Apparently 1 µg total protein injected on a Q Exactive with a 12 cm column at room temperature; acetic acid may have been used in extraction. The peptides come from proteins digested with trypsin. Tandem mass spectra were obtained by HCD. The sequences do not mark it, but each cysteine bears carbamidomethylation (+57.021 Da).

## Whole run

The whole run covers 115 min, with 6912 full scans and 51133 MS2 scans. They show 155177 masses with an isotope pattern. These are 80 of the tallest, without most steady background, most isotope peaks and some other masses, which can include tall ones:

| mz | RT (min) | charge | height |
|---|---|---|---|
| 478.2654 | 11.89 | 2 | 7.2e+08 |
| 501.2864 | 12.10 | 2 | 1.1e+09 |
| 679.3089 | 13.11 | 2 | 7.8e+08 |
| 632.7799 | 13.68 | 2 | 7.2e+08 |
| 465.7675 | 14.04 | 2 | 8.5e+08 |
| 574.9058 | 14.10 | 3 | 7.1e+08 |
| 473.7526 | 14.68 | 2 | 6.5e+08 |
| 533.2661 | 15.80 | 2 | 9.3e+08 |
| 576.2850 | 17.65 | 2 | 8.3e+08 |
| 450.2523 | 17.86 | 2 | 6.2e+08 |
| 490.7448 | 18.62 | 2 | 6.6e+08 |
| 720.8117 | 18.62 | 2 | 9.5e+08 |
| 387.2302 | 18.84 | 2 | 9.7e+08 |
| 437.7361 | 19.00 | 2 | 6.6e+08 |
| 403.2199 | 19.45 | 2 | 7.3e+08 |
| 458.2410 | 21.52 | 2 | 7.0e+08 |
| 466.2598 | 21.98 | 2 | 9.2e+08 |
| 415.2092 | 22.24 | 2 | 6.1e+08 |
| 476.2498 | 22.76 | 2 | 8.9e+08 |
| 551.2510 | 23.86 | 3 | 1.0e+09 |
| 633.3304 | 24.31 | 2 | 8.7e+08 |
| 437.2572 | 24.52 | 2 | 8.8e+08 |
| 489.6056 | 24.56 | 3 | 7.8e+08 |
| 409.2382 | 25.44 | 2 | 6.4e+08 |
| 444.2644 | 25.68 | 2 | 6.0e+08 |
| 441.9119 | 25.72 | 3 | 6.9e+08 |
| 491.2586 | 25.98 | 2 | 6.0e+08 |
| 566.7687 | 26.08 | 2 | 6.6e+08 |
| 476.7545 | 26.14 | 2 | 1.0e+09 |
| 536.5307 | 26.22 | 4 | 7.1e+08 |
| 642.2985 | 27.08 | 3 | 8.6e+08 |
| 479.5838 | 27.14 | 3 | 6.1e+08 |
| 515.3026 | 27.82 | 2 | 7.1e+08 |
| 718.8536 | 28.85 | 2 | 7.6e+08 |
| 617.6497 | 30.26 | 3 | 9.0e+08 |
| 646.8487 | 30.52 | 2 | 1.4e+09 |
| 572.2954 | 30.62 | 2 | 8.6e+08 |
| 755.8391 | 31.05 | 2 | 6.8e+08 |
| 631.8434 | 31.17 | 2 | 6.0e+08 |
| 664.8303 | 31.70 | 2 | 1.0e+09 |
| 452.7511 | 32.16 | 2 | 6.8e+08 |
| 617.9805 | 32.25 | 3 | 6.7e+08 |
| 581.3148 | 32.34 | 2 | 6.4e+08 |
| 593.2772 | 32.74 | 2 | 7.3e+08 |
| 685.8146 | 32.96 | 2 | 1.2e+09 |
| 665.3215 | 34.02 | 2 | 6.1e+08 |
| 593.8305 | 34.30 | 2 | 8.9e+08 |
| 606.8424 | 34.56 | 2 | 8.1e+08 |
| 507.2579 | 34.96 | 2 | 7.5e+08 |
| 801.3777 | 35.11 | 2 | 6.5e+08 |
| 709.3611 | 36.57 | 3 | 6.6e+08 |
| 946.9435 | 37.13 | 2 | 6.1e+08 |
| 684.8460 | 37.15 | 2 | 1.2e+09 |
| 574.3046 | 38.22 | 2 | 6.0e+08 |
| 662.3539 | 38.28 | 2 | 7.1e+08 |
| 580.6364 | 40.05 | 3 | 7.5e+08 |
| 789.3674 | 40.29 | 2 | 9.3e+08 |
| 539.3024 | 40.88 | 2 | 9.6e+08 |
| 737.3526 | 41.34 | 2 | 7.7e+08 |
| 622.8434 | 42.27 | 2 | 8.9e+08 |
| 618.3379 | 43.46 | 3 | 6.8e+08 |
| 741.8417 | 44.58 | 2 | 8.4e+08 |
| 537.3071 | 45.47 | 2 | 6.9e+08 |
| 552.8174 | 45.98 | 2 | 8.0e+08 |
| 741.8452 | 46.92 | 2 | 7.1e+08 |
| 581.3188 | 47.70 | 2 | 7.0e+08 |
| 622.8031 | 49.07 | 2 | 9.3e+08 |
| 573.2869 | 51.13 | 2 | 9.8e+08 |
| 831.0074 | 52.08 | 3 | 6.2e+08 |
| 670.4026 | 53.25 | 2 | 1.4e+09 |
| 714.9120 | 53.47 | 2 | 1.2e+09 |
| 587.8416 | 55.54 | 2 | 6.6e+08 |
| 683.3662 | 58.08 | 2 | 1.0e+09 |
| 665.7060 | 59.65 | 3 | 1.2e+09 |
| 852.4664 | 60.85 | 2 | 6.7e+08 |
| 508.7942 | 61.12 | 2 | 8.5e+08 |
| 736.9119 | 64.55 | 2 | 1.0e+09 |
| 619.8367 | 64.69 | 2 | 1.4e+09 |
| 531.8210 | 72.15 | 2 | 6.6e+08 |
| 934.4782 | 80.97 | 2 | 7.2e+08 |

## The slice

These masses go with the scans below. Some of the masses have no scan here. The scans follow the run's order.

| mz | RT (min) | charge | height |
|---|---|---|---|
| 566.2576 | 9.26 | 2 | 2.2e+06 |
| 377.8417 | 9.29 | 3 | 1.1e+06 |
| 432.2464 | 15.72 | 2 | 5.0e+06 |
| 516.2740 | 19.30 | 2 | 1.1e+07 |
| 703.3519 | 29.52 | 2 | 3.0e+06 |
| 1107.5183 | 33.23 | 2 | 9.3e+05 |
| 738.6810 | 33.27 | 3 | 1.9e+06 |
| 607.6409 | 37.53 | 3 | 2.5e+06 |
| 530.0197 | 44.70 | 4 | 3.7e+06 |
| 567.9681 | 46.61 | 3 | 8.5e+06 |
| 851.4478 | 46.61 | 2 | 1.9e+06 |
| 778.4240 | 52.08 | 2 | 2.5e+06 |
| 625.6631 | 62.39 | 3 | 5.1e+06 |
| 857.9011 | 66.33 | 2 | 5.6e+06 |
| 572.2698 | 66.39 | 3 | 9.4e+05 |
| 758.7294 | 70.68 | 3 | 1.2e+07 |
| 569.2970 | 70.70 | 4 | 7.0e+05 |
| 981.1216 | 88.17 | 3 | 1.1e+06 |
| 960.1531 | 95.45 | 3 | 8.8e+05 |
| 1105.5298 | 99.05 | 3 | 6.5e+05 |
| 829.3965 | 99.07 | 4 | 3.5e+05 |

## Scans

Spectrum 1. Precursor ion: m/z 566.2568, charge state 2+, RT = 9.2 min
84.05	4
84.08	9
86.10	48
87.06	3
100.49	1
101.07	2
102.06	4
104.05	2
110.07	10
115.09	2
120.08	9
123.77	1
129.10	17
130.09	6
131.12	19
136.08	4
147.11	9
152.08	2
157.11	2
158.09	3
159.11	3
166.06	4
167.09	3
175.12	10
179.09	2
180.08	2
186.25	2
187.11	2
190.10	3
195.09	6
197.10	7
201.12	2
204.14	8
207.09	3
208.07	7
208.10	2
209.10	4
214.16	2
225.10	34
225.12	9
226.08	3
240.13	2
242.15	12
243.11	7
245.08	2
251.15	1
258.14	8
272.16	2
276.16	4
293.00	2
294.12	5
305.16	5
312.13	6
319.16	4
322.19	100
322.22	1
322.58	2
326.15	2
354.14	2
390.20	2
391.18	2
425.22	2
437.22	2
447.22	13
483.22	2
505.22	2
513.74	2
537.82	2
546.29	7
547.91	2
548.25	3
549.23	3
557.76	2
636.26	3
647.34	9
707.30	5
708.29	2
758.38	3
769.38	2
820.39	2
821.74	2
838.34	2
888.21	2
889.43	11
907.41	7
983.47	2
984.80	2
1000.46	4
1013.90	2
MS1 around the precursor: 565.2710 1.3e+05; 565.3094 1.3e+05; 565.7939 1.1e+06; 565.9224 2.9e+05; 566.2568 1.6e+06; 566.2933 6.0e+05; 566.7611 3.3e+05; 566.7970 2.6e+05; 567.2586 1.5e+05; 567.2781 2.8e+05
Ions assigned: 147.11 is y1, 276.16 is y2, 391.18 is y3, 505.22 is y4, 636.26 is y5, 707.30 is y6, 820.39 is y7, 907.41 is y8, 225.10 is b2, 312.13 is b3, 425.22 is b4, 129.10 is y1-H2O, 130.09 is y1-NH3, 258.14 is y2-H2O, 513.74 is y9-H2O++, 207.09 is b2-H2O, 294.12 is b3-H2O, 838.34 is b8-H2O, 197.10 is a2, 557.76 is prec-NH3++, 272.16 is internal SIA, 84.05 is imm(E-H2O), 84.08 is imm(K-NH3), 86.10 is imm(L/I), 87.06 is imm(N), 102.06 is imm(E), 104.05 is imm(M), 110.07 is imm(H)
What it could be:
1. SHSIAMNDEK (confidence 0.90)
Likely also present: LQNQTVGADGK [z=2] - 204.14 is y2, 242.15 is b2, 319.16 is y3, 390.20 is y4, 447.22 is y5, 546.29 is y6, 647.34 is y7, 889.43 is y9

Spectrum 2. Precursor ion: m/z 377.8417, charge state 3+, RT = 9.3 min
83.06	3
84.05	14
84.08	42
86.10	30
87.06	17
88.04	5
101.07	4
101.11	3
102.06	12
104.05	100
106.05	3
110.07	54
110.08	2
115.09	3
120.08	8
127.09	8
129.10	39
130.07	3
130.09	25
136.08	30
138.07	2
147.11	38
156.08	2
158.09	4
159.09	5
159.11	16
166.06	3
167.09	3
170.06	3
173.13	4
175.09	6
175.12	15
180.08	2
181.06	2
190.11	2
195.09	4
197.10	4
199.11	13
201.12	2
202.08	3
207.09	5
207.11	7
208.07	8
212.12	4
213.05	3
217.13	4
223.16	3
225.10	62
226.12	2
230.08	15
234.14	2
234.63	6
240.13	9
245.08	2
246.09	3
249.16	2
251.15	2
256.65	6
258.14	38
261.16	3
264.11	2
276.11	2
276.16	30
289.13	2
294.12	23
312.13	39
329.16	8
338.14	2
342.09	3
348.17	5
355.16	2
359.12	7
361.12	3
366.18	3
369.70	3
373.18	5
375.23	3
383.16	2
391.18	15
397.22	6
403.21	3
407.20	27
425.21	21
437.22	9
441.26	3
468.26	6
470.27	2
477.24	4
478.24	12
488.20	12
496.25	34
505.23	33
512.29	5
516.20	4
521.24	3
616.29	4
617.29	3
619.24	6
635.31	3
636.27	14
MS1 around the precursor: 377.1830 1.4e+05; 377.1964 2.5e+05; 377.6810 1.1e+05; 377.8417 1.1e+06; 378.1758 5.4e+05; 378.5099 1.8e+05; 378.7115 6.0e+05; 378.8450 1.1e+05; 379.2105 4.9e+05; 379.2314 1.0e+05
The same neutral mass as scan 1, at another charge and at about the same time. The peaks in common include that scan's b2, b3, b4, y1, y2, y3, y4 and y5.
Ions assigned: 147.11 is y1, 276.16 is y2, 391.18 is y3, 505.23 is y4, 636.27 is y5, 225.10 is b2, 312.13 is b3, 425.21 is b4, 496.25 is b5, 129.10 is y1-H2O, 130.09 is y1-NH3, 258.14 is y2-H2O, 373.18 is y3-H2O, 488.20 is y4-NH3, 619.24 is y5-NH3, 207.09 is b2-H2O, 294.12 is b3-H2O, 407.20 is b4-H2O, 478.24 is b5-H2O, 197.10 is a2, 397.22 is a4, 468.26 is a5, 173.13 is internal SI-CO, 201.12 is internal SI, 202.08 is internal ND-CO, 230.08 is internal ND, 245.08 is internal DE, 246.09 is internal MN, 359.12 is internal NDE, 361.12 is internal MND, 84.05 is imm(E-H2O), 84.08 is imm(K-NH3), 86.10 is imm(L/I), 87.06 is imm(N), 88.04 is imm(D), 101.11 is imm(K), 102.06 is imm(E), 104.05 is imm(M), 110.07 is imm(H)
What it could be:
1. SHSIAMNDEK (confidence 0.99)

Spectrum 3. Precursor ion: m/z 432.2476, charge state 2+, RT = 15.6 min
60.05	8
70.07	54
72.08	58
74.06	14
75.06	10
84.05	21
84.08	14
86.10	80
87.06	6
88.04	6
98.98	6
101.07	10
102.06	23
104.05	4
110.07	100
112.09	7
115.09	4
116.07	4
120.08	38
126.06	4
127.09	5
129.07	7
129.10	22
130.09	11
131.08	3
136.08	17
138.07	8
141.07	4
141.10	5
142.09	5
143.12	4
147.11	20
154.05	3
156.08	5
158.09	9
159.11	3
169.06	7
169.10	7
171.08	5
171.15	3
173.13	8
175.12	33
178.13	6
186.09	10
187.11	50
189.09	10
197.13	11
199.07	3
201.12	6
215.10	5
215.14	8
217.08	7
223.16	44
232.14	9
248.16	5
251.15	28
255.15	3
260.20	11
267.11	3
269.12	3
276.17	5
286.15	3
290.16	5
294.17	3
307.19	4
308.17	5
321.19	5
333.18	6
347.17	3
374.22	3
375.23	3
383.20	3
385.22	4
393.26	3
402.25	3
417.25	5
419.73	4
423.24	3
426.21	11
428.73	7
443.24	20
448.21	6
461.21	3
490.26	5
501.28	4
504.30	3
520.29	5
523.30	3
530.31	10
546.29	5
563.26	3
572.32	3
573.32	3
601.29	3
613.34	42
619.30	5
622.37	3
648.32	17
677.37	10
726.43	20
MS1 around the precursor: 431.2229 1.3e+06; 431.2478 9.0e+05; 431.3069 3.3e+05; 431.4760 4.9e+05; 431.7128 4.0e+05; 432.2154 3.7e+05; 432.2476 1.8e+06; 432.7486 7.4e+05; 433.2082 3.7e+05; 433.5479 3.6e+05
Ions assigned: 175.12 is y1, 443.24 is y4, 613.34 is y6, 726.43 is y7, 251.15 is b2, 308.17 is b3, 158.09 is y1-NH3, 426.21 is y4-NH3, 290.16 is b3-H2O, 223.16 is a2, 423.24 is prec-H2O++, 269.12 is internal PGN, 70.07 is imm(P), 86.10 is imm(L/I), 87.06 is imm(N), 110.07 is imm(H), 112.09 is imm(R-NH3)
What it could be:
1. HLGIPGNR (confidence 0.98)

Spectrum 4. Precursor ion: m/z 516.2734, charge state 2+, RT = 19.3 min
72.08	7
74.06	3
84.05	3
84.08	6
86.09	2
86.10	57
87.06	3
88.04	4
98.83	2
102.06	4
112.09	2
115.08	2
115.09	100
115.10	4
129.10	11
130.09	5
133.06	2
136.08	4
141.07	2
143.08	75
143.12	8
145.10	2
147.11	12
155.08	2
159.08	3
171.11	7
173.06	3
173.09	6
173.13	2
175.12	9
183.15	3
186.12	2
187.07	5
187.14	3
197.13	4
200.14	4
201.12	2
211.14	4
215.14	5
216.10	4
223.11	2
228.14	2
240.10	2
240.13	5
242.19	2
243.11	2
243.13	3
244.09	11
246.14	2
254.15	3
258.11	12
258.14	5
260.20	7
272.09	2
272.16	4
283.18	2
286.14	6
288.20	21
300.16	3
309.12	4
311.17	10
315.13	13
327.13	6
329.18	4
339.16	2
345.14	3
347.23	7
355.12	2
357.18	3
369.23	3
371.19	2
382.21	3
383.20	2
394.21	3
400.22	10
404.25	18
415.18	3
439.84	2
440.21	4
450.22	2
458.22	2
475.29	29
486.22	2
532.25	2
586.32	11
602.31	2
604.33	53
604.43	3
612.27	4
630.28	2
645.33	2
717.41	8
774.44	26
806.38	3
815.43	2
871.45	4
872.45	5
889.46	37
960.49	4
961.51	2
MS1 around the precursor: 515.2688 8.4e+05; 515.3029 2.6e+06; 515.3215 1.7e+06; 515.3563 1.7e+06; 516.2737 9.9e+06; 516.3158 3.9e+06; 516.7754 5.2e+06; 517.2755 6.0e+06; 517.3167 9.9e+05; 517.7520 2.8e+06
Ions assigned: no ion series assigned
What it could be: none found

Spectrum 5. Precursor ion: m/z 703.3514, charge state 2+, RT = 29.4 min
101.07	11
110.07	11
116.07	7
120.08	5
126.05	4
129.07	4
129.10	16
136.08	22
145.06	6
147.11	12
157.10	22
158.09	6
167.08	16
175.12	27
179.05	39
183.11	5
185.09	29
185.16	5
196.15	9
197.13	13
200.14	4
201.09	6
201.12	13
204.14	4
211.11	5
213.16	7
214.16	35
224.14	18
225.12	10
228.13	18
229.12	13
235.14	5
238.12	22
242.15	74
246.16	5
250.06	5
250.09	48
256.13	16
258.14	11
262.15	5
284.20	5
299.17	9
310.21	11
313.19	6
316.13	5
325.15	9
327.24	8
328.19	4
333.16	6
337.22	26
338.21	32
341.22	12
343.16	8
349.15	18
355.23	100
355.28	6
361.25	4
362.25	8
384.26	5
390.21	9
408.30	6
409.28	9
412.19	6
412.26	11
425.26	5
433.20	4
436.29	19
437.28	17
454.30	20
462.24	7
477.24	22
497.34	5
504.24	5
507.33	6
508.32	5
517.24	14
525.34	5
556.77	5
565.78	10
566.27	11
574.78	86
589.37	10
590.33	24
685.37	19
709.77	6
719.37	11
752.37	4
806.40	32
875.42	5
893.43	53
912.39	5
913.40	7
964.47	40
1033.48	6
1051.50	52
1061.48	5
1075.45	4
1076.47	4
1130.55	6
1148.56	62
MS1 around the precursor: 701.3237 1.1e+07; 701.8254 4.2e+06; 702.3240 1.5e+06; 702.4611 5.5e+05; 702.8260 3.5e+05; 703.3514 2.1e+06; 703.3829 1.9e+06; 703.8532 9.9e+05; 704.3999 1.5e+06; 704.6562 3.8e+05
Ions assigned: 175.12 is y1, 262.15 is y2, 390.21 is y3, 477.24 is y4, 590.33 is y5, 719.37 is y6, 806.40 is y7, 893.43 is y8, 964.47 is y9, 1051.50 is y10, 1148.56 is y11, 574.78 is y11++, 145.06 is b2, 258.14 is b3, 158.09 is y1-NH3, 875.42 is y8-H2O, 1033.48 is y10-H2O, 1130.55 is y11-H2O, 565.78 is y11-H2O++, 566.27 is y11-NH3++, 238.12 is internal PSA-H2O, 256.13 is internal PSA, 343.16 is internal PSAS, 101.07 is imm(Q)
What it could be:
1. SGLPSASSELSQSR (confidence 0.99)

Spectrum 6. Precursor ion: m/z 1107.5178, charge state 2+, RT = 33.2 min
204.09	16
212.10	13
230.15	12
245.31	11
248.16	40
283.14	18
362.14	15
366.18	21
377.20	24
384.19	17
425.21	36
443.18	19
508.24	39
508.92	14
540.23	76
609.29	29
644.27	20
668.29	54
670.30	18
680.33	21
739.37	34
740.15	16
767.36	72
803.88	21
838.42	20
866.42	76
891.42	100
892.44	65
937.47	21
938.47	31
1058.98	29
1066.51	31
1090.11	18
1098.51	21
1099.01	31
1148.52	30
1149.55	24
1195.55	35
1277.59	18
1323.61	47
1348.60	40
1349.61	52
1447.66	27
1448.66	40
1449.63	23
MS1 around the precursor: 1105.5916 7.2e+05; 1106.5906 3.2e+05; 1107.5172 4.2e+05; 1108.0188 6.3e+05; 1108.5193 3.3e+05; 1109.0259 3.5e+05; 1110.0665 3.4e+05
Ions assigned: 248.16 is y2, 377.20 is y3, 508.24 is y4, 609.29 is y5, 680.33 is y6, 891.42 is y8, 1148.52 is y10, 1348.60 is y12, 1447.66 is y13, 1058.98 is y19++, 425.21 is b4, 540.23 is b5, 668.29 is b6, 767.36 is b7, 866.42 is b8, 937.47 is b9, 1066.51 is b10, 1195.55 is b11, 1323.61 is b12, 230.15 is y2-H2O, 739.37 is a7, 1098.51 is prec-H2O++, 1099.01 is prec-NH3++, 212.10 is internal PN, 283.14 is internal PNA, 362.14 is internal TME, 384.19 is internal PNAT, 443.18 is internal PTED, 644.27 is internal PNATME, 670.30 is internal PTEDQV, 1349.61 is y12 iso1, 1448.66 is y13 iso1
What it could be:
1. PPTEDQVVAEEQPNATMETK (confidence 0.99)

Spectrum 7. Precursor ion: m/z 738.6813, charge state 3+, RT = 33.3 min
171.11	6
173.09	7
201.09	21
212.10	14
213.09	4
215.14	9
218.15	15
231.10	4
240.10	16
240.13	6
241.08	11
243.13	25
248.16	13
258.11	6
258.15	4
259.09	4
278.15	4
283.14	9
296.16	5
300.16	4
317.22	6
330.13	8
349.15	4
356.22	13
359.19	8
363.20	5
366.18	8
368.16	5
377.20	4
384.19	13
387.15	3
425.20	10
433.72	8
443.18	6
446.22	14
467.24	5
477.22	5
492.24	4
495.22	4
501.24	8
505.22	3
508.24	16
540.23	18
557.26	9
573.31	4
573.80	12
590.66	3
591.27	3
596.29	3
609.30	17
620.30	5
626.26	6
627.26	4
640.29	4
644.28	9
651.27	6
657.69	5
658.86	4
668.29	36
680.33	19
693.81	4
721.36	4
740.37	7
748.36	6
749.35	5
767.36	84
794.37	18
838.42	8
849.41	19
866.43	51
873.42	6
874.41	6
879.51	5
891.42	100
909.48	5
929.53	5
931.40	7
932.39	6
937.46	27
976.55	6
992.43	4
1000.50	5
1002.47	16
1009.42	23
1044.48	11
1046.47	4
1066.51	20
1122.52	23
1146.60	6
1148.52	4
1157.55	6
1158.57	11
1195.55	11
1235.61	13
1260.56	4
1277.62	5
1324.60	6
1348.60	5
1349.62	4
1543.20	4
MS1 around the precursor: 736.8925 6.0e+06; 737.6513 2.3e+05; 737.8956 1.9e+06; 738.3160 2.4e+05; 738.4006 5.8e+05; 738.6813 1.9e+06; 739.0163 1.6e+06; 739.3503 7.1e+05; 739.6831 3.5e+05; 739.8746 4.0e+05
The same neutral mass as scan 6, in a different charge state and at about the same time. Recurring here: that scan's y2, y3, y4, y5, y6, y8, y10 and y12.
Ions assigned: 248.16 is y2, 377.20 is y3, 508.24 is y4, 609.30 is y5, 680.33 is y6, 794.37 is y7, 891.42 is y8, 446.22 is y8++, 1148.52 is y10, 1348.60 is y12, 296.16 is b3, 425.20 is b4, 540.23 is b5, 668.29 is b6, 767.36 is b7, 866.43 is b8, 937.46 is b9, 1066.51 is b10, 1195.55 is b11, 359.19 is y3-H2O, 873.42 is y8-H2O, 1002.47 is y9-NH3, 501.24 is y9-H2O++, 278.15 is b3-H2O, 651.27 is b6-NH3, 749.35 is b7-H2O, 849.41 is b8-NH3, 640.29 is a6, 171.11 is internal VA, 173.09 is internal AT, 201.09 is internal AE, 212.10 is internal PN, 213.09 is internal TE-H2O, 231.10 is internal TE, 240.10 is internal EQ-H2O, 241.08 is internal EE-H2O, 258.11 is internal EQ, 259.09 is internal EE, 283.14 is internal PNA, 300.16 is internal VAE, 330.13 is internal AEE, 384.19 is internal PNAT, 387.15 is internal EEQ, 443.18 is internal PTED, 644.28 is internal PNATME
What it could be:
1. PPTEDQVVAEEQPNATMETK (confidence 0.99)

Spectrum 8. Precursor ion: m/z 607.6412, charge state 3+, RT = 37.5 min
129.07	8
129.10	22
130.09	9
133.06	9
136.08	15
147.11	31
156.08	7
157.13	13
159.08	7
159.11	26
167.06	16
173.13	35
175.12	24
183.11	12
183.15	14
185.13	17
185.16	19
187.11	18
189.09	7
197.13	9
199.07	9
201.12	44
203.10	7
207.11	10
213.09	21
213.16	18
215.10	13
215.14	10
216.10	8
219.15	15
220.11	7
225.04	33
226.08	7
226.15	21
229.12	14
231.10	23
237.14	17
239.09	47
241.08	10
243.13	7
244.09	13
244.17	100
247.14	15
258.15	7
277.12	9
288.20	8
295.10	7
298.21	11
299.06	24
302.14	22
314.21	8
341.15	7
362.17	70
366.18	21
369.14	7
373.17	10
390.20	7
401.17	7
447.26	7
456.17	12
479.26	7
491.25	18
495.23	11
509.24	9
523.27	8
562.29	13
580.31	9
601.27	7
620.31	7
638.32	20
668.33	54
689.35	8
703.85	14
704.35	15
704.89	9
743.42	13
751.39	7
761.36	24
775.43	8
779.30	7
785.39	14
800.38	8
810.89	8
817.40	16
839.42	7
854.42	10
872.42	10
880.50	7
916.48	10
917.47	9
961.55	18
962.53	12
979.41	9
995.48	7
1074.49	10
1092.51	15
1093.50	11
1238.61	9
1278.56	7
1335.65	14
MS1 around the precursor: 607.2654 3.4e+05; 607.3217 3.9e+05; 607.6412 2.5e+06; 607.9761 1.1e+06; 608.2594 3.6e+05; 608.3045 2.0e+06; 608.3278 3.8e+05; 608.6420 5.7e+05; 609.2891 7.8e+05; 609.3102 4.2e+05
Ions assigned: 147.11 is y1, 244.17 is y2, 743.42 is y7, 880.50 is y8, 562.29 is y11++, 1238.61 is y12, 1335.65 is y13, 668.33 is y13++, 703.85 is y14++, 761.36 is y15++, 810.89 is y16++, 854.42 is y17++, 201.12 is b2, 129.10 is y1-H2O, 130.09 is y1-NH3, 226.15 is y2-H2O, 183.11 is b2-H2O, 173.13 is a2, 244.09 is internal DGA, 302.14 is internal SVD, 314.21 is internal VTL, 341.15 is internal APDG, 373.17 is internal SVDA, 456.17 is internal PDGAD, 704.35 is y14++ iso1
What it could be:
1. ISVDAPDGADHGEVTLPK (confidence 0.99)
Likely also present: LALVQAENDIK [z=2] - 185.13 is b2, 298.21 is b3, 689.35 is y6, 817.40 is y7, 916.48 is y8

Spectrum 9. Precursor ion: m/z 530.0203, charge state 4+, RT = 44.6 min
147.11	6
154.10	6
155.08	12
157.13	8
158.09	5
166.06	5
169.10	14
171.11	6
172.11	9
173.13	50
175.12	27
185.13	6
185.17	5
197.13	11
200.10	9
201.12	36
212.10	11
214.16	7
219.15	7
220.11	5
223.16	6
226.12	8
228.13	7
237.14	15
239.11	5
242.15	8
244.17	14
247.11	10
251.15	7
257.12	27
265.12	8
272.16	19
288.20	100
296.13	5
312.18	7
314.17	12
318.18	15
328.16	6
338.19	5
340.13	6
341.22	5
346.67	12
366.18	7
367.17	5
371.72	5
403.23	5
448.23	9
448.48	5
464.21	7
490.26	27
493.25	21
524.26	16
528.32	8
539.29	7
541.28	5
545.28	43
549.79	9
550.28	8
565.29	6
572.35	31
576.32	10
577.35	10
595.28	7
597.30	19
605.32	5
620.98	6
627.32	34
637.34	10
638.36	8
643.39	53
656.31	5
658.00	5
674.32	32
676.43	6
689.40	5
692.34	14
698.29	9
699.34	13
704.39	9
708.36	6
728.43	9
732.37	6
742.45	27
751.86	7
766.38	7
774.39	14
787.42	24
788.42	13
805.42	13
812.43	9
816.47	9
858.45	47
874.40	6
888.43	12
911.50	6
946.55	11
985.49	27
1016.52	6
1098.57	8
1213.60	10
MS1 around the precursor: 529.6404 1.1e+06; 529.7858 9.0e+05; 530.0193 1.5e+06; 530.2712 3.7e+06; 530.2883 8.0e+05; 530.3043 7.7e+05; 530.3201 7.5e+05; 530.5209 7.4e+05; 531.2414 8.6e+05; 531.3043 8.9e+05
Ions assigned: 175.12 is y1, 288.20 is y2, 403.23 is y3, 490.26 is y4, 627.32 is y5, 314.17 is y5++, 774.39 is y6, 888.43 is y7, 985.49 is y8, 493.25 is y8++, 1098.57 is y9, 549.79 is y9++, 1213.60 is y10, 732.37 is y12++, 541.28 is y14+++, 597.30 is y16+++, 620.98 is y17+++, 257.12 is b3, 328.16 is b4, 158.09 is y1-NH3, 239.11 is b3-H2O, 226.12 is internal PAG, 296.13 is internal GTH, 340.13 is internal HSD, 366.18 is internal HLD, 367.17 is internal AGTH, 698.29 is internal PNFHSD
What it could be:
1. GAQAPAGTHLDLPNFHSDLR (confidence 0.99)

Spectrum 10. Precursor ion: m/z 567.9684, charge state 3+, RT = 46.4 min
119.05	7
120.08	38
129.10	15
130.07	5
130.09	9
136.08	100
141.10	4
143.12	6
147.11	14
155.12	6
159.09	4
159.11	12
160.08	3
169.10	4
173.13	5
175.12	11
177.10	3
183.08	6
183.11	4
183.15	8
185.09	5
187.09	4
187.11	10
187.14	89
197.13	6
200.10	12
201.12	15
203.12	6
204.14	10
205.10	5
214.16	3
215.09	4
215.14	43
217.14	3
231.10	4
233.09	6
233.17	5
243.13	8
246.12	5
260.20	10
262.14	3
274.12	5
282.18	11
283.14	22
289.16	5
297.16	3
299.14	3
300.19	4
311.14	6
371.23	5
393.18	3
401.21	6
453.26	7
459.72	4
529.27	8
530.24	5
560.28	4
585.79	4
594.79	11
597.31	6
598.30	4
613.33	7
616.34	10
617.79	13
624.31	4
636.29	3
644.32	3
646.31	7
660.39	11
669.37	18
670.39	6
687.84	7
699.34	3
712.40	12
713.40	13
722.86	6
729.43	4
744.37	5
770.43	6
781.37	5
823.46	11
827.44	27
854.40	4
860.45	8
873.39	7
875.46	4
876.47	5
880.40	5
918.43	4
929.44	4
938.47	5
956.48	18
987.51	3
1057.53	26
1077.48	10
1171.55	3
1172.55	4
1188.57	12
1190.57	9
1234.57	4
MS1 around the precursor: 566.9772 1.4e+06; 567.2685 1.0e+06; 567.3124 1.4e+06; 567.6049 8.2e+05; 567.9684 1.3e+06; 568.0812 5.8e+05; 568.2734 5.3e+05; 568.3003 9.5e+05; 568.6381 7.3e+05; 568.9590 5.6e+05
Ions assigned: 147.11 is y1, 204.14 is y2, 669.37 is y6, 827.44 is y8, 956.48 is y9, 1057.53 is y10, 529.27 is y10++, 1188.57 is y11, 594.79 is y11++, 644.32 is y12++, 687.84 is y13++, 215.14 is b2, 875.46 is b8, 129.10 is y1-H2O, 130.09 is y1-NH3, 187.11 is y2-NH3, 938.47 is y9-H2O, 1171.55 is y11-NH3, 585.79 is y11-H2O++, 197.13 is b2-H2O, 187.14 is a2, 282.18 is internal LSV-H2O, 300.19 is internal LSV, 1172.55 is y11-NH3 iso1
What it could be:
1. TLLSVMTEGTPRPDGK (confidence 0.99)
Likely also present: KLEAGNVYYSALEIK [z=3] - 260.20 is y2, 371.23 is b3, 613.33 is b6, 660.39 is y6, 712.40 is b7, 823.46 is y7

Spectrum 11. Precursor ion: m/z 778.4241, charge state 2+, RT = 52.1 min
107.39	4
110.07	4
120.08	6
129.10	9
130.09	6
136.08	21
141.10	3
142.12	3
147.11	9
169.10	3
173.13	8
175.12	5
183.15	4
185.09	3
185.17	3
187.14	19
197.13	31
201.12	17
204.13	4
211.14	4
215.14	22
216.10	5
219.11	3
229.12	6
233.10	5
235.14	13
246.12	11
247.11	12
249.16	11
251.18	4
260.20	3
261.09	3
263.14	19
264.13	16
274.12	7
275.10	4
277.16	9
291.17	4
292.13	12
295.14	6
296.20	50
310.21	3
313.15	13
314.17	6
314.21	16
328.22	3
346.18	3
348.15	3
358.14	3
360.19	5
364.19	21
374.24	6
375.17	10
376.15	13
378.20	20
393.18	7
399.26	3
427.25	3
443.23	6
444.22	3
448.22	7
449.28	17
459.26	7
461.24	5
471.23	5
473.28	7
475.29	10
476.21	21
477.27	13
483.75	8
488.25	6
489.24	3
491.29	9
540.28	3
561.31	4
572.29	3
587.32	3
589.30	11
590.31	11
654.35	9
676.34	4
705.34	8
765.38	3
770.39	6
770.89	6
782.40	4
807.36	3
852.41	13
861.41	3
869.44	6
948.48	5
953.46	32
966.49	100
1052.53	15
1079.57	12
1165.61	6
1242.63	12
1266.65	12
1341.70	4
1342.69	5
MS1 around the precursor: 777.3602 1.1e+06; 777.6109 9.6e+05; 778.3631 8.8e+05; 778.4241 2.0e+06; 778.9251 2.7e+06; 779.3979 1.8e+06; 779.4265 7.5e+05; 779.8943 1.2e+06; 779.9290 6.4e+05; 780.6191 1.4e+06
Ions assigned: 147.11 is y1, 204.13 is y2, 291.17 is y3, 378.20 is y4, 491.29 is y5, 654.35 is y6, 782.40 is y7, 869.44 is y8, 966.49 is y9, 483.75 is y9++, 1079.57 is y10, 540.28 is y10++, 1242.63 is y11, 1341.70 is y12, 215.14 is b2, 314.21 is b3, 477.27 is b4, 129.10 is y1-H2O, 130.09 is y1-NH3, 473.28 is y5-H2O, 765.38 is y7-NH3, 852.41 is y8-NH3, 948.48 is y9-H2O, 197.13 is b2-H2O, 296.20 is b3-H2O, 459.26 is b4-H2O, 187.14 is a2, 449.28 is a4, 173.13 is internal TV-CO, 183.15 is internal IP-CO, 185.09 is internal PS, 201.12 is internal TV, 211.14 is internal IP, 216.10 is internal SQ, 235.14 is internal VY-CO, 249.16 is internal YI-CO, 263.14 is internal VY, 277.16 is internal YI, 295.14 is internal PSQ-H2O, 313.15 is internal PSQ, 346.18 is internal TVY-H2O, 364.19 is internal TVY, 461.24 is internal YIPS, 476.21 is internal PSQY, 589.30 is internal PSQYI, 136.08 is imm(Y)
What it could be:
1. ITVYIPSQYISSGK (confidence 0.99)
Likely also present: QYTLVTFDDTNIK [z=2] - 260.20 is y2, 292.13 is b2, 374.24 is y3, 393.18 is b3, 475.29 is y4, 705.34 is y6, 953.46 is y8, 1052.53 is y9, 1165.61 is y10, 1266.65 is y11

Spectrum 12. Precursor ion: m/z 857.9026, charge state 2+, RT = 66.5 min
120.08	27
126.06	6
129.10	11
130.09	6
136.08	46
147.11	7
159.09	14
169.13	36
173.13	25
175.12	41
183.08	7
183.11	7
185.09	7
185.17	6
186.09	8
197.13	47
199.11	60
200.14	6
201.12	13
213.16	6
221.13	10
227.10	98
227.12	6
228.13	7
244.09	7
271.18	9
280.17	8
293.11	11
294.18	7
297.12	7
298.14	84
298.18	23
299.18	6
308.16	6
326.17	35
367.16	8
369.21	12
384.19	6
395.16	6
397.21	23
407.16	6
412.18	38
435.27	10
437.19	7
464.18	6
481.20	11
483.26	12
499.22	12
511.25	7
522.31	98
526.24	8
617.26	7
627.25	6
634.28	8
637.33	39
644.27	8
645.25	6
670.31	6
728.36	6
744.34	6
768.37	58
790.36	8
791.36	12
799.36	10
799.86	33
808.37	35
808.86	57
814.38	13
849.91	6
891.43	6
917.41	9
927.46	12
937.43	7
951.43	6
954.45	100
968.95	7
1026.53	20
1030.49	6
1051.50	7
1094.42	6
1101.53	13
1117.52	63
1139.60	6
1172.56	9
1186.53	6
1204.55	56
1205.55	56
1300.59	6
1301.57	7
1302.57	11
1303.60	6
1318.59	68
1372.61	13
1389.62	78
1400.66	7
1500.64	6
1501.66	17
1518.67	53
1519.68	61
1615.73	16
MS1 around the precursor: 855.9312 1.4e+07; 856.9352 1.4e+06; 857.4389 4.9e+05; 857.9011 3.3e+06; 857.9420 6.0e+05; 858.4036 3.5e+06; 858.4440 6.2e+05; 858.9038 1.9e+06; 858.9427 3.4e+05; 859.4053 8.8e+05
Ions assigned: 175.12 is y1, 435.27 is y3, 522.31 is y4, 637.33 is y5, 768.37 is y6, 954.45 is y7, 1117.52 is y8, 1204.55 is y9, 1318.59 is y10, 1389.62 is y11, 1518.67 is y12, 1615.73 is y13, 808.37 is y13++, 197.13 is b2, 326.17 is b3, 397.21 is b4, 511.25 is b5, 271.18 is y2-NH3, 937.43 is y7-NH3, 1186.53 is y9-H2O, 1300.59 is y10-H2O, 1301.57 is y10-NH3, 1372.61 is y11-NH3, 799.36 is y13-H2O++, 799.86 is y13-NH3++, 308.16 is b3-H2O, 169.13 is a2, 298.18 is a3, 369.21 is a4, 483.26 is a5, 186.09 is internal AN, 199.11 is internal PE-CO, 227.10 is internal PE, 298.14 is internal PEA, 412.18 is internal PEAN, 437.19 is internal SYW, 499.22 is internal PEANS, 120.08 is imm(F), 136.08 is imm(Y), 159.09 is imm(W), 808.86 is y13++ iso1, 1205.55 is y9 iso1, 1302.57 is y10-NH3 iso1, 1519.68 is y12 iso1
What it could be:
1. VPEANSYWMDSFIR (confidence 0.99)

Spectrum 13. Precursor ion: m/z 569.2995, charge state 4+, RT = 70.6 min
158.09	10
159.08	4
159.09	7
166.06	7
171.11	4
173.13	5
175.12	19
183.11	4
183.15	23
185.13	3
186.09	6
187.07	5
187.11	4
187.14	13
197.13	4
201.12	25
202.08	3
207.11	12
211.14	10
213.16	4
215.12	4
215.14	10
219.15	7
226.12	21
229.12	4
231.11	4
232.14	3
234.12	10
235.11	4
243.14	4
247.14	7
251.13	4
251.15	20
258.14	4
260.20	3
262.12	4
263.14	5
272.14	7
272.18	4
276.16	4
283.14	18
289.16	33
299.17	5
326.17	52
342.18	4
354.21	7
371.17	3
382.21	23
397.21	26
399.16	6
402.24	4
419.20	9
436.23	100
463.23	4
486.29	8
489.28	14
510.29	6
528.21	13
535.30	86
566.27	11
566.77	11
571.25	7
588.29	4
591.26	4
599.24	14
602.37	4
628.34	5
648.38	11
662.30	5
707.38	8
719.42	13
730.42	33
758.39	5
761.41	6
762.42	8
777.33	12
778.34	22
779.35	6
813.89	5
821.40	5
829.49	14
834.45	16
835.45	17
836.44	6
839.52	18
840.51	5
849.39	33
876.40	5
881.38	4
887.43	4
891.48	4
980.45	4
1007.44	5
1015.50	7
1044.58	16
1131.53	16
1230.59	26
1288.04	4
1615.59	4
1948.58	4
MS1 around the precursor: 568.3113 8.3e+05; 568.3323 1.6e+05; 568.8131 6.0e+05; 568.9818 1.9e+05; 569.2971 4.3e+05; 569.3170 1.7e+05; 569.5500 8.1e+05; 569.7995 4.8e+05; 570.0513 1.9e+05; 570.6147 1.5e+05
Ions assigned: 175.12 is y1, 232.14 is y2, 289.16 is y3, 436.23 is y4, 535.30 is y5, 648.38 is y6, 719.42 is y7, 834.45 is y8, 1044.58 is y10, 251.15 is b2, 463.23 is b4, 849.39 is b7, 1131.53 is b10, 566.27 is b10++, 1230.59 is b11, 158.09 is y1-NH3, 215.12 is y2-NH3, 272.14 is y3-NH3, 419.20 is y4-NH3, 821.40 is a7, 159.08 is internal DA-CO, 183.15 is internal PI-CO, 185.13 is internal AI, 186.09 is internal QG, 187.07 is internal DA, 197.13 is internal VP, 201.12 is internal ID-CO, 211.14 is internal PI, 213.16 is internal IV, 219.15 is internal VF-CO, 226.12 is internal PQ, 229.12 is internal ID, 247.14 is internal VF, 262.12 is internal FGG, 283.14 is internal PQG, 326.17 is internal PID, 382.21 is internal PQGV, 397.21 is internal PIDA, 399.16 is internal PDW, 510.29 is internal PIDAI, 528.21 is internal PDWE, 599.24 is internal PDWEA, 159.09 is imm(W), 566.77 is b10++ iso1, 835.45 is y8 iso1
What it could be:
1. IHPDWEAPQGVPIDAIVFGGR (confidence 0.99)

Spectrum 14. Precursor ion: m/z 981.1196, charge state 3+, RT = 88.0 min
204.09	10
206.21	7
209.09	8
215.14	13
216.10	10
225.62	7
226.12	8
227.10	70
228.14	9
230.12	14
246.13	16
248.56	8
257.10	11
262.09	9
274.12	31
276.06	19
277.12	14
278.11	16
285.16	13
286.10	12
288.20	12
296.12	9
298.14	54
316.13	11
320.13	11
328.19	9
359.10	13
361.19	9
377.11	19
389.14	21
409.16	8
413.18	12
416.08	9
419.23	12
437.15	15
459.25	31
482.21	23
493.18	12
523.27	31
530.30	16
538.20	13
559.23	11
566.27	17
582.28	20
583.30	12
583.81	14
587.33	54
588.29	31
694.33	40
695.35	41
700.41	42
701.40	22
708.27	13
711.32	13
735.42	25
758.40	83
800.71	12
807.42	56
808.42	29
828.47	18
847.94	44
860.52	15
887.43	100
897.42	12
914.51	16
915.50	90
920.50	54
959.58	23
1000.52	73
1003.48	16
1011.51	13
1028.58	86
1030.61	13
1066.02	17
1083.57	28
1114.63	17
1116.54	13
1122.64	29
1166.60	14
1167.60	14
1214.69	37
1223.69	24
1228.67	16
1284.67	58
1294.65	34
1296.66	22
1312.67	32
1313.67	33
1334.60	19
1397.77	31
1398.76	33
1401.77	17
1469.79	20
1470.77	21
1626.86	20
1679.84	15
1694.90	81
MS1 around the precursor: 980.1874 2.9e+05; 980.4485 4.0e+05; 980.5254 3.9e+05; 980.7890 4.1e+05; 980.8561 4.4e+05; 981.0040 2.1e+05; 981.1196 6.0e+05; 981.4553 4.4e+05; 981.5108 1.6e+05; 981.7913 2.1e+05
Ions assigned: 459.25 is y3, 588.29 is y4, 758.40 is y6, 887.43 is y7, 1000.52 is y8, 1284.67 is y11, 1397.77 is y12, 1694.90 is y15, 847.94 is y15++, 1066.02 is y18++, 1116.54 is y19++, 274.12 is b2, 389.14 is b3, 708.27 is b6, 559.23 is b5-H2O, 246.13 is a2, 285.16 is internal LGN, 298.14 is internal PEA, 359.10 is internal CDT-H2O, 377.11 is internal CDT, 437.15 is internal CFE, 538.20 is internal TCFE, 1398.76 is y12 iso1
What it could be:
1. LCDTSMTCFEPEALGNLIEGIEFHR selected as M+2 (confidence 0.99)

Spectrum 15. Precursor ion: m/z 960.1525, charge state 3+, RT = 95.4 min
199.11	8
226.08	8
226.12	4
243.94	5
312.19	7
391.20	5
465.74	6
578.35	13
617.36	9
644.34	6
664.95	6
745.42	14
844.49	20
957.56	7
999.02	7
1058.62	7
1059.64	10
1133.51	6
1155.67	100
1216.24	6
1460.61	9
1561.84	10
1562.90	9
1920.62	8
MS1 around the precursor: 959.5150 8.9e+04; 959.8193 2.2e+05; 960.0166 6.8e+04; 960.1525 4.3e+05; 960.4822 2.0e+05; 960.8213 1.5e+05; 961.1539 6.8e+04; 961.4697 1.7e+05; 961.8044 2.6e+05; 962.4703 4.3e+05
Ions assigned: 617.36 is y5, 745.42 is y6, 844.49 is y7, 957.56 is y8, 1058.62 is y9, 1155.67 is y10, 578.35 is y10++, 1460.61 is b14, 199.11 is internal PT, 312.19 is internal PTL, 391.20 is internal YGGI
What it could be:
1. GNDFYVTGESYGGIYVPTLVQTILDR selected as M+1 (confidence 0.90)

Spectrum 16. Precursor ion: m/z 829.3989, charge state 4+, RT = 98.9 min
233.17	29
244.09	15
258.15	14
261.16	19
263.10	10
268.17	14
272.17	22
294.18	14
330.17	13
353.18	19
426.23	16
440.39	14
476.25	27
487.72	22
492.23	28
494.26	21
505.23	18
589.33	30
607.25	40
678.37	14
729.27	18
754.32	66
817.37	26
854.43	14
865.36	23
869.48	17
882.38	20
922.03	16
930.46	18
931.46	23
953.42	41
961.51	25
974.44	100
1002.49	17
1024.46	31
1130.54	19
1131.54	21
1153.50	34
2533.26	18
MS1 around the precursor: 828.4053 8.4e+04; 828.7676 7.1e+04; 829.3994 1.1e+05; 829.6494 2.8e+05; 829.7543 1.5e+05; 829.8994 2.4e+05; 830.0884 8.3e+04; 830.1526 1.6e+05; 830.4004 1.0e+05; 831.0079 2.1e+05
Ions assigned: 492.23 is y4, 607.25 is y5, 754.32 is y6, 882.38 is y7, 953.42 is y8, 1024.46 is y9, 1153.50 is y10, 261.16 is b2, 505.23 is b4, 817.37 is b7, 930.46 is b8, 1130.54 is b10, 258.15 is y2-H2O, 865.36 is y7-NH3, 233.17 is a2, 244.09 is internal QD, 263.10 is internal DF, 330.17 is internal SLE, 426.23 is internal PSQL
What it could be:
1. FLEDPSQLAEIQQDFLSSLEAAQFDTDEK (confidence 0.90)

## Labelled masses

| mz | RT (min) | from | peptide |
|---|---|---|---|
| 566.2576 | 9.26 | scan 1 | SHSIAMNDEK |
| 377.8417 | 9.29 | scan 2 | SHSIAMNDEK |
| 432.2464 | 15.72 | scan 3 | HLGIPGNR |
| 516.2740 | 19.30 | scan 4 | unassigned |
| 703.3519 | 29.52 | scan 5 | SGLPSASSELSQSR |
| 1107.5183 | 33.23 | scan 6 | PPTEDQVVAEEQPNATMETK |
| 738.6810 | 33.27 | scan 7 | PPTEDQVVAEEQPNATMETK |
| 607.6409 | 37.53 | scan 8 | ISVDAPDGADHGEVTLPK |
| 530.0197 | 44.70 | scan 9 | GAQAPAGTHLDLPNFHSDLR |
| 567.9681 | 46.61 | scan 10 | TLLSVMTEGTPRPDGK |
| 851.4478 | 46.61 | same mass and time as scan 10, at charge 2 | TLLSVMTEGTPRPDGK |
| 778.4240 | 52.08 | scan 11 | ITVYIPSQYISSGK |
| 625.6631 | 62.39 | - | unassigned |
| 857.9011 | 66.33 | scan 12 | VPEANSYWMDSFIR |
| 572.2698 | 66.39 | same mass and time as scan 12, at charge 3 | VPEANSYWMDSFIR |
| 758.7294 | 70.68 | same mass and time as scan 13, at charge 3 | IHPDWEAPQGVPIDAIVFGGR |
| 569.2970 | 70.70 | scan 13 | IHPDWEAPQGVPIDAIVFGGR |
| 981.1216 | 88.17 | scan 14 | LCDTSMTCFEPEALGNLIEGIEFHR selected as M+2 |
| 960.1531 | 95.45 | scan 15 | GNDFYVTGESYGGIYVPTLVQTILDR selected as M+1 |
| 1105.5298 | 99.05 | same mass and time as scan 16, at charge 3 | FLEDPSQLAEIQQDFLSSLEAAQFDTDEK |
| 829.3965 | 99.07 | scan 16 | FLEDPSQLAEIQQDFLSSLEAAQFDTDEK |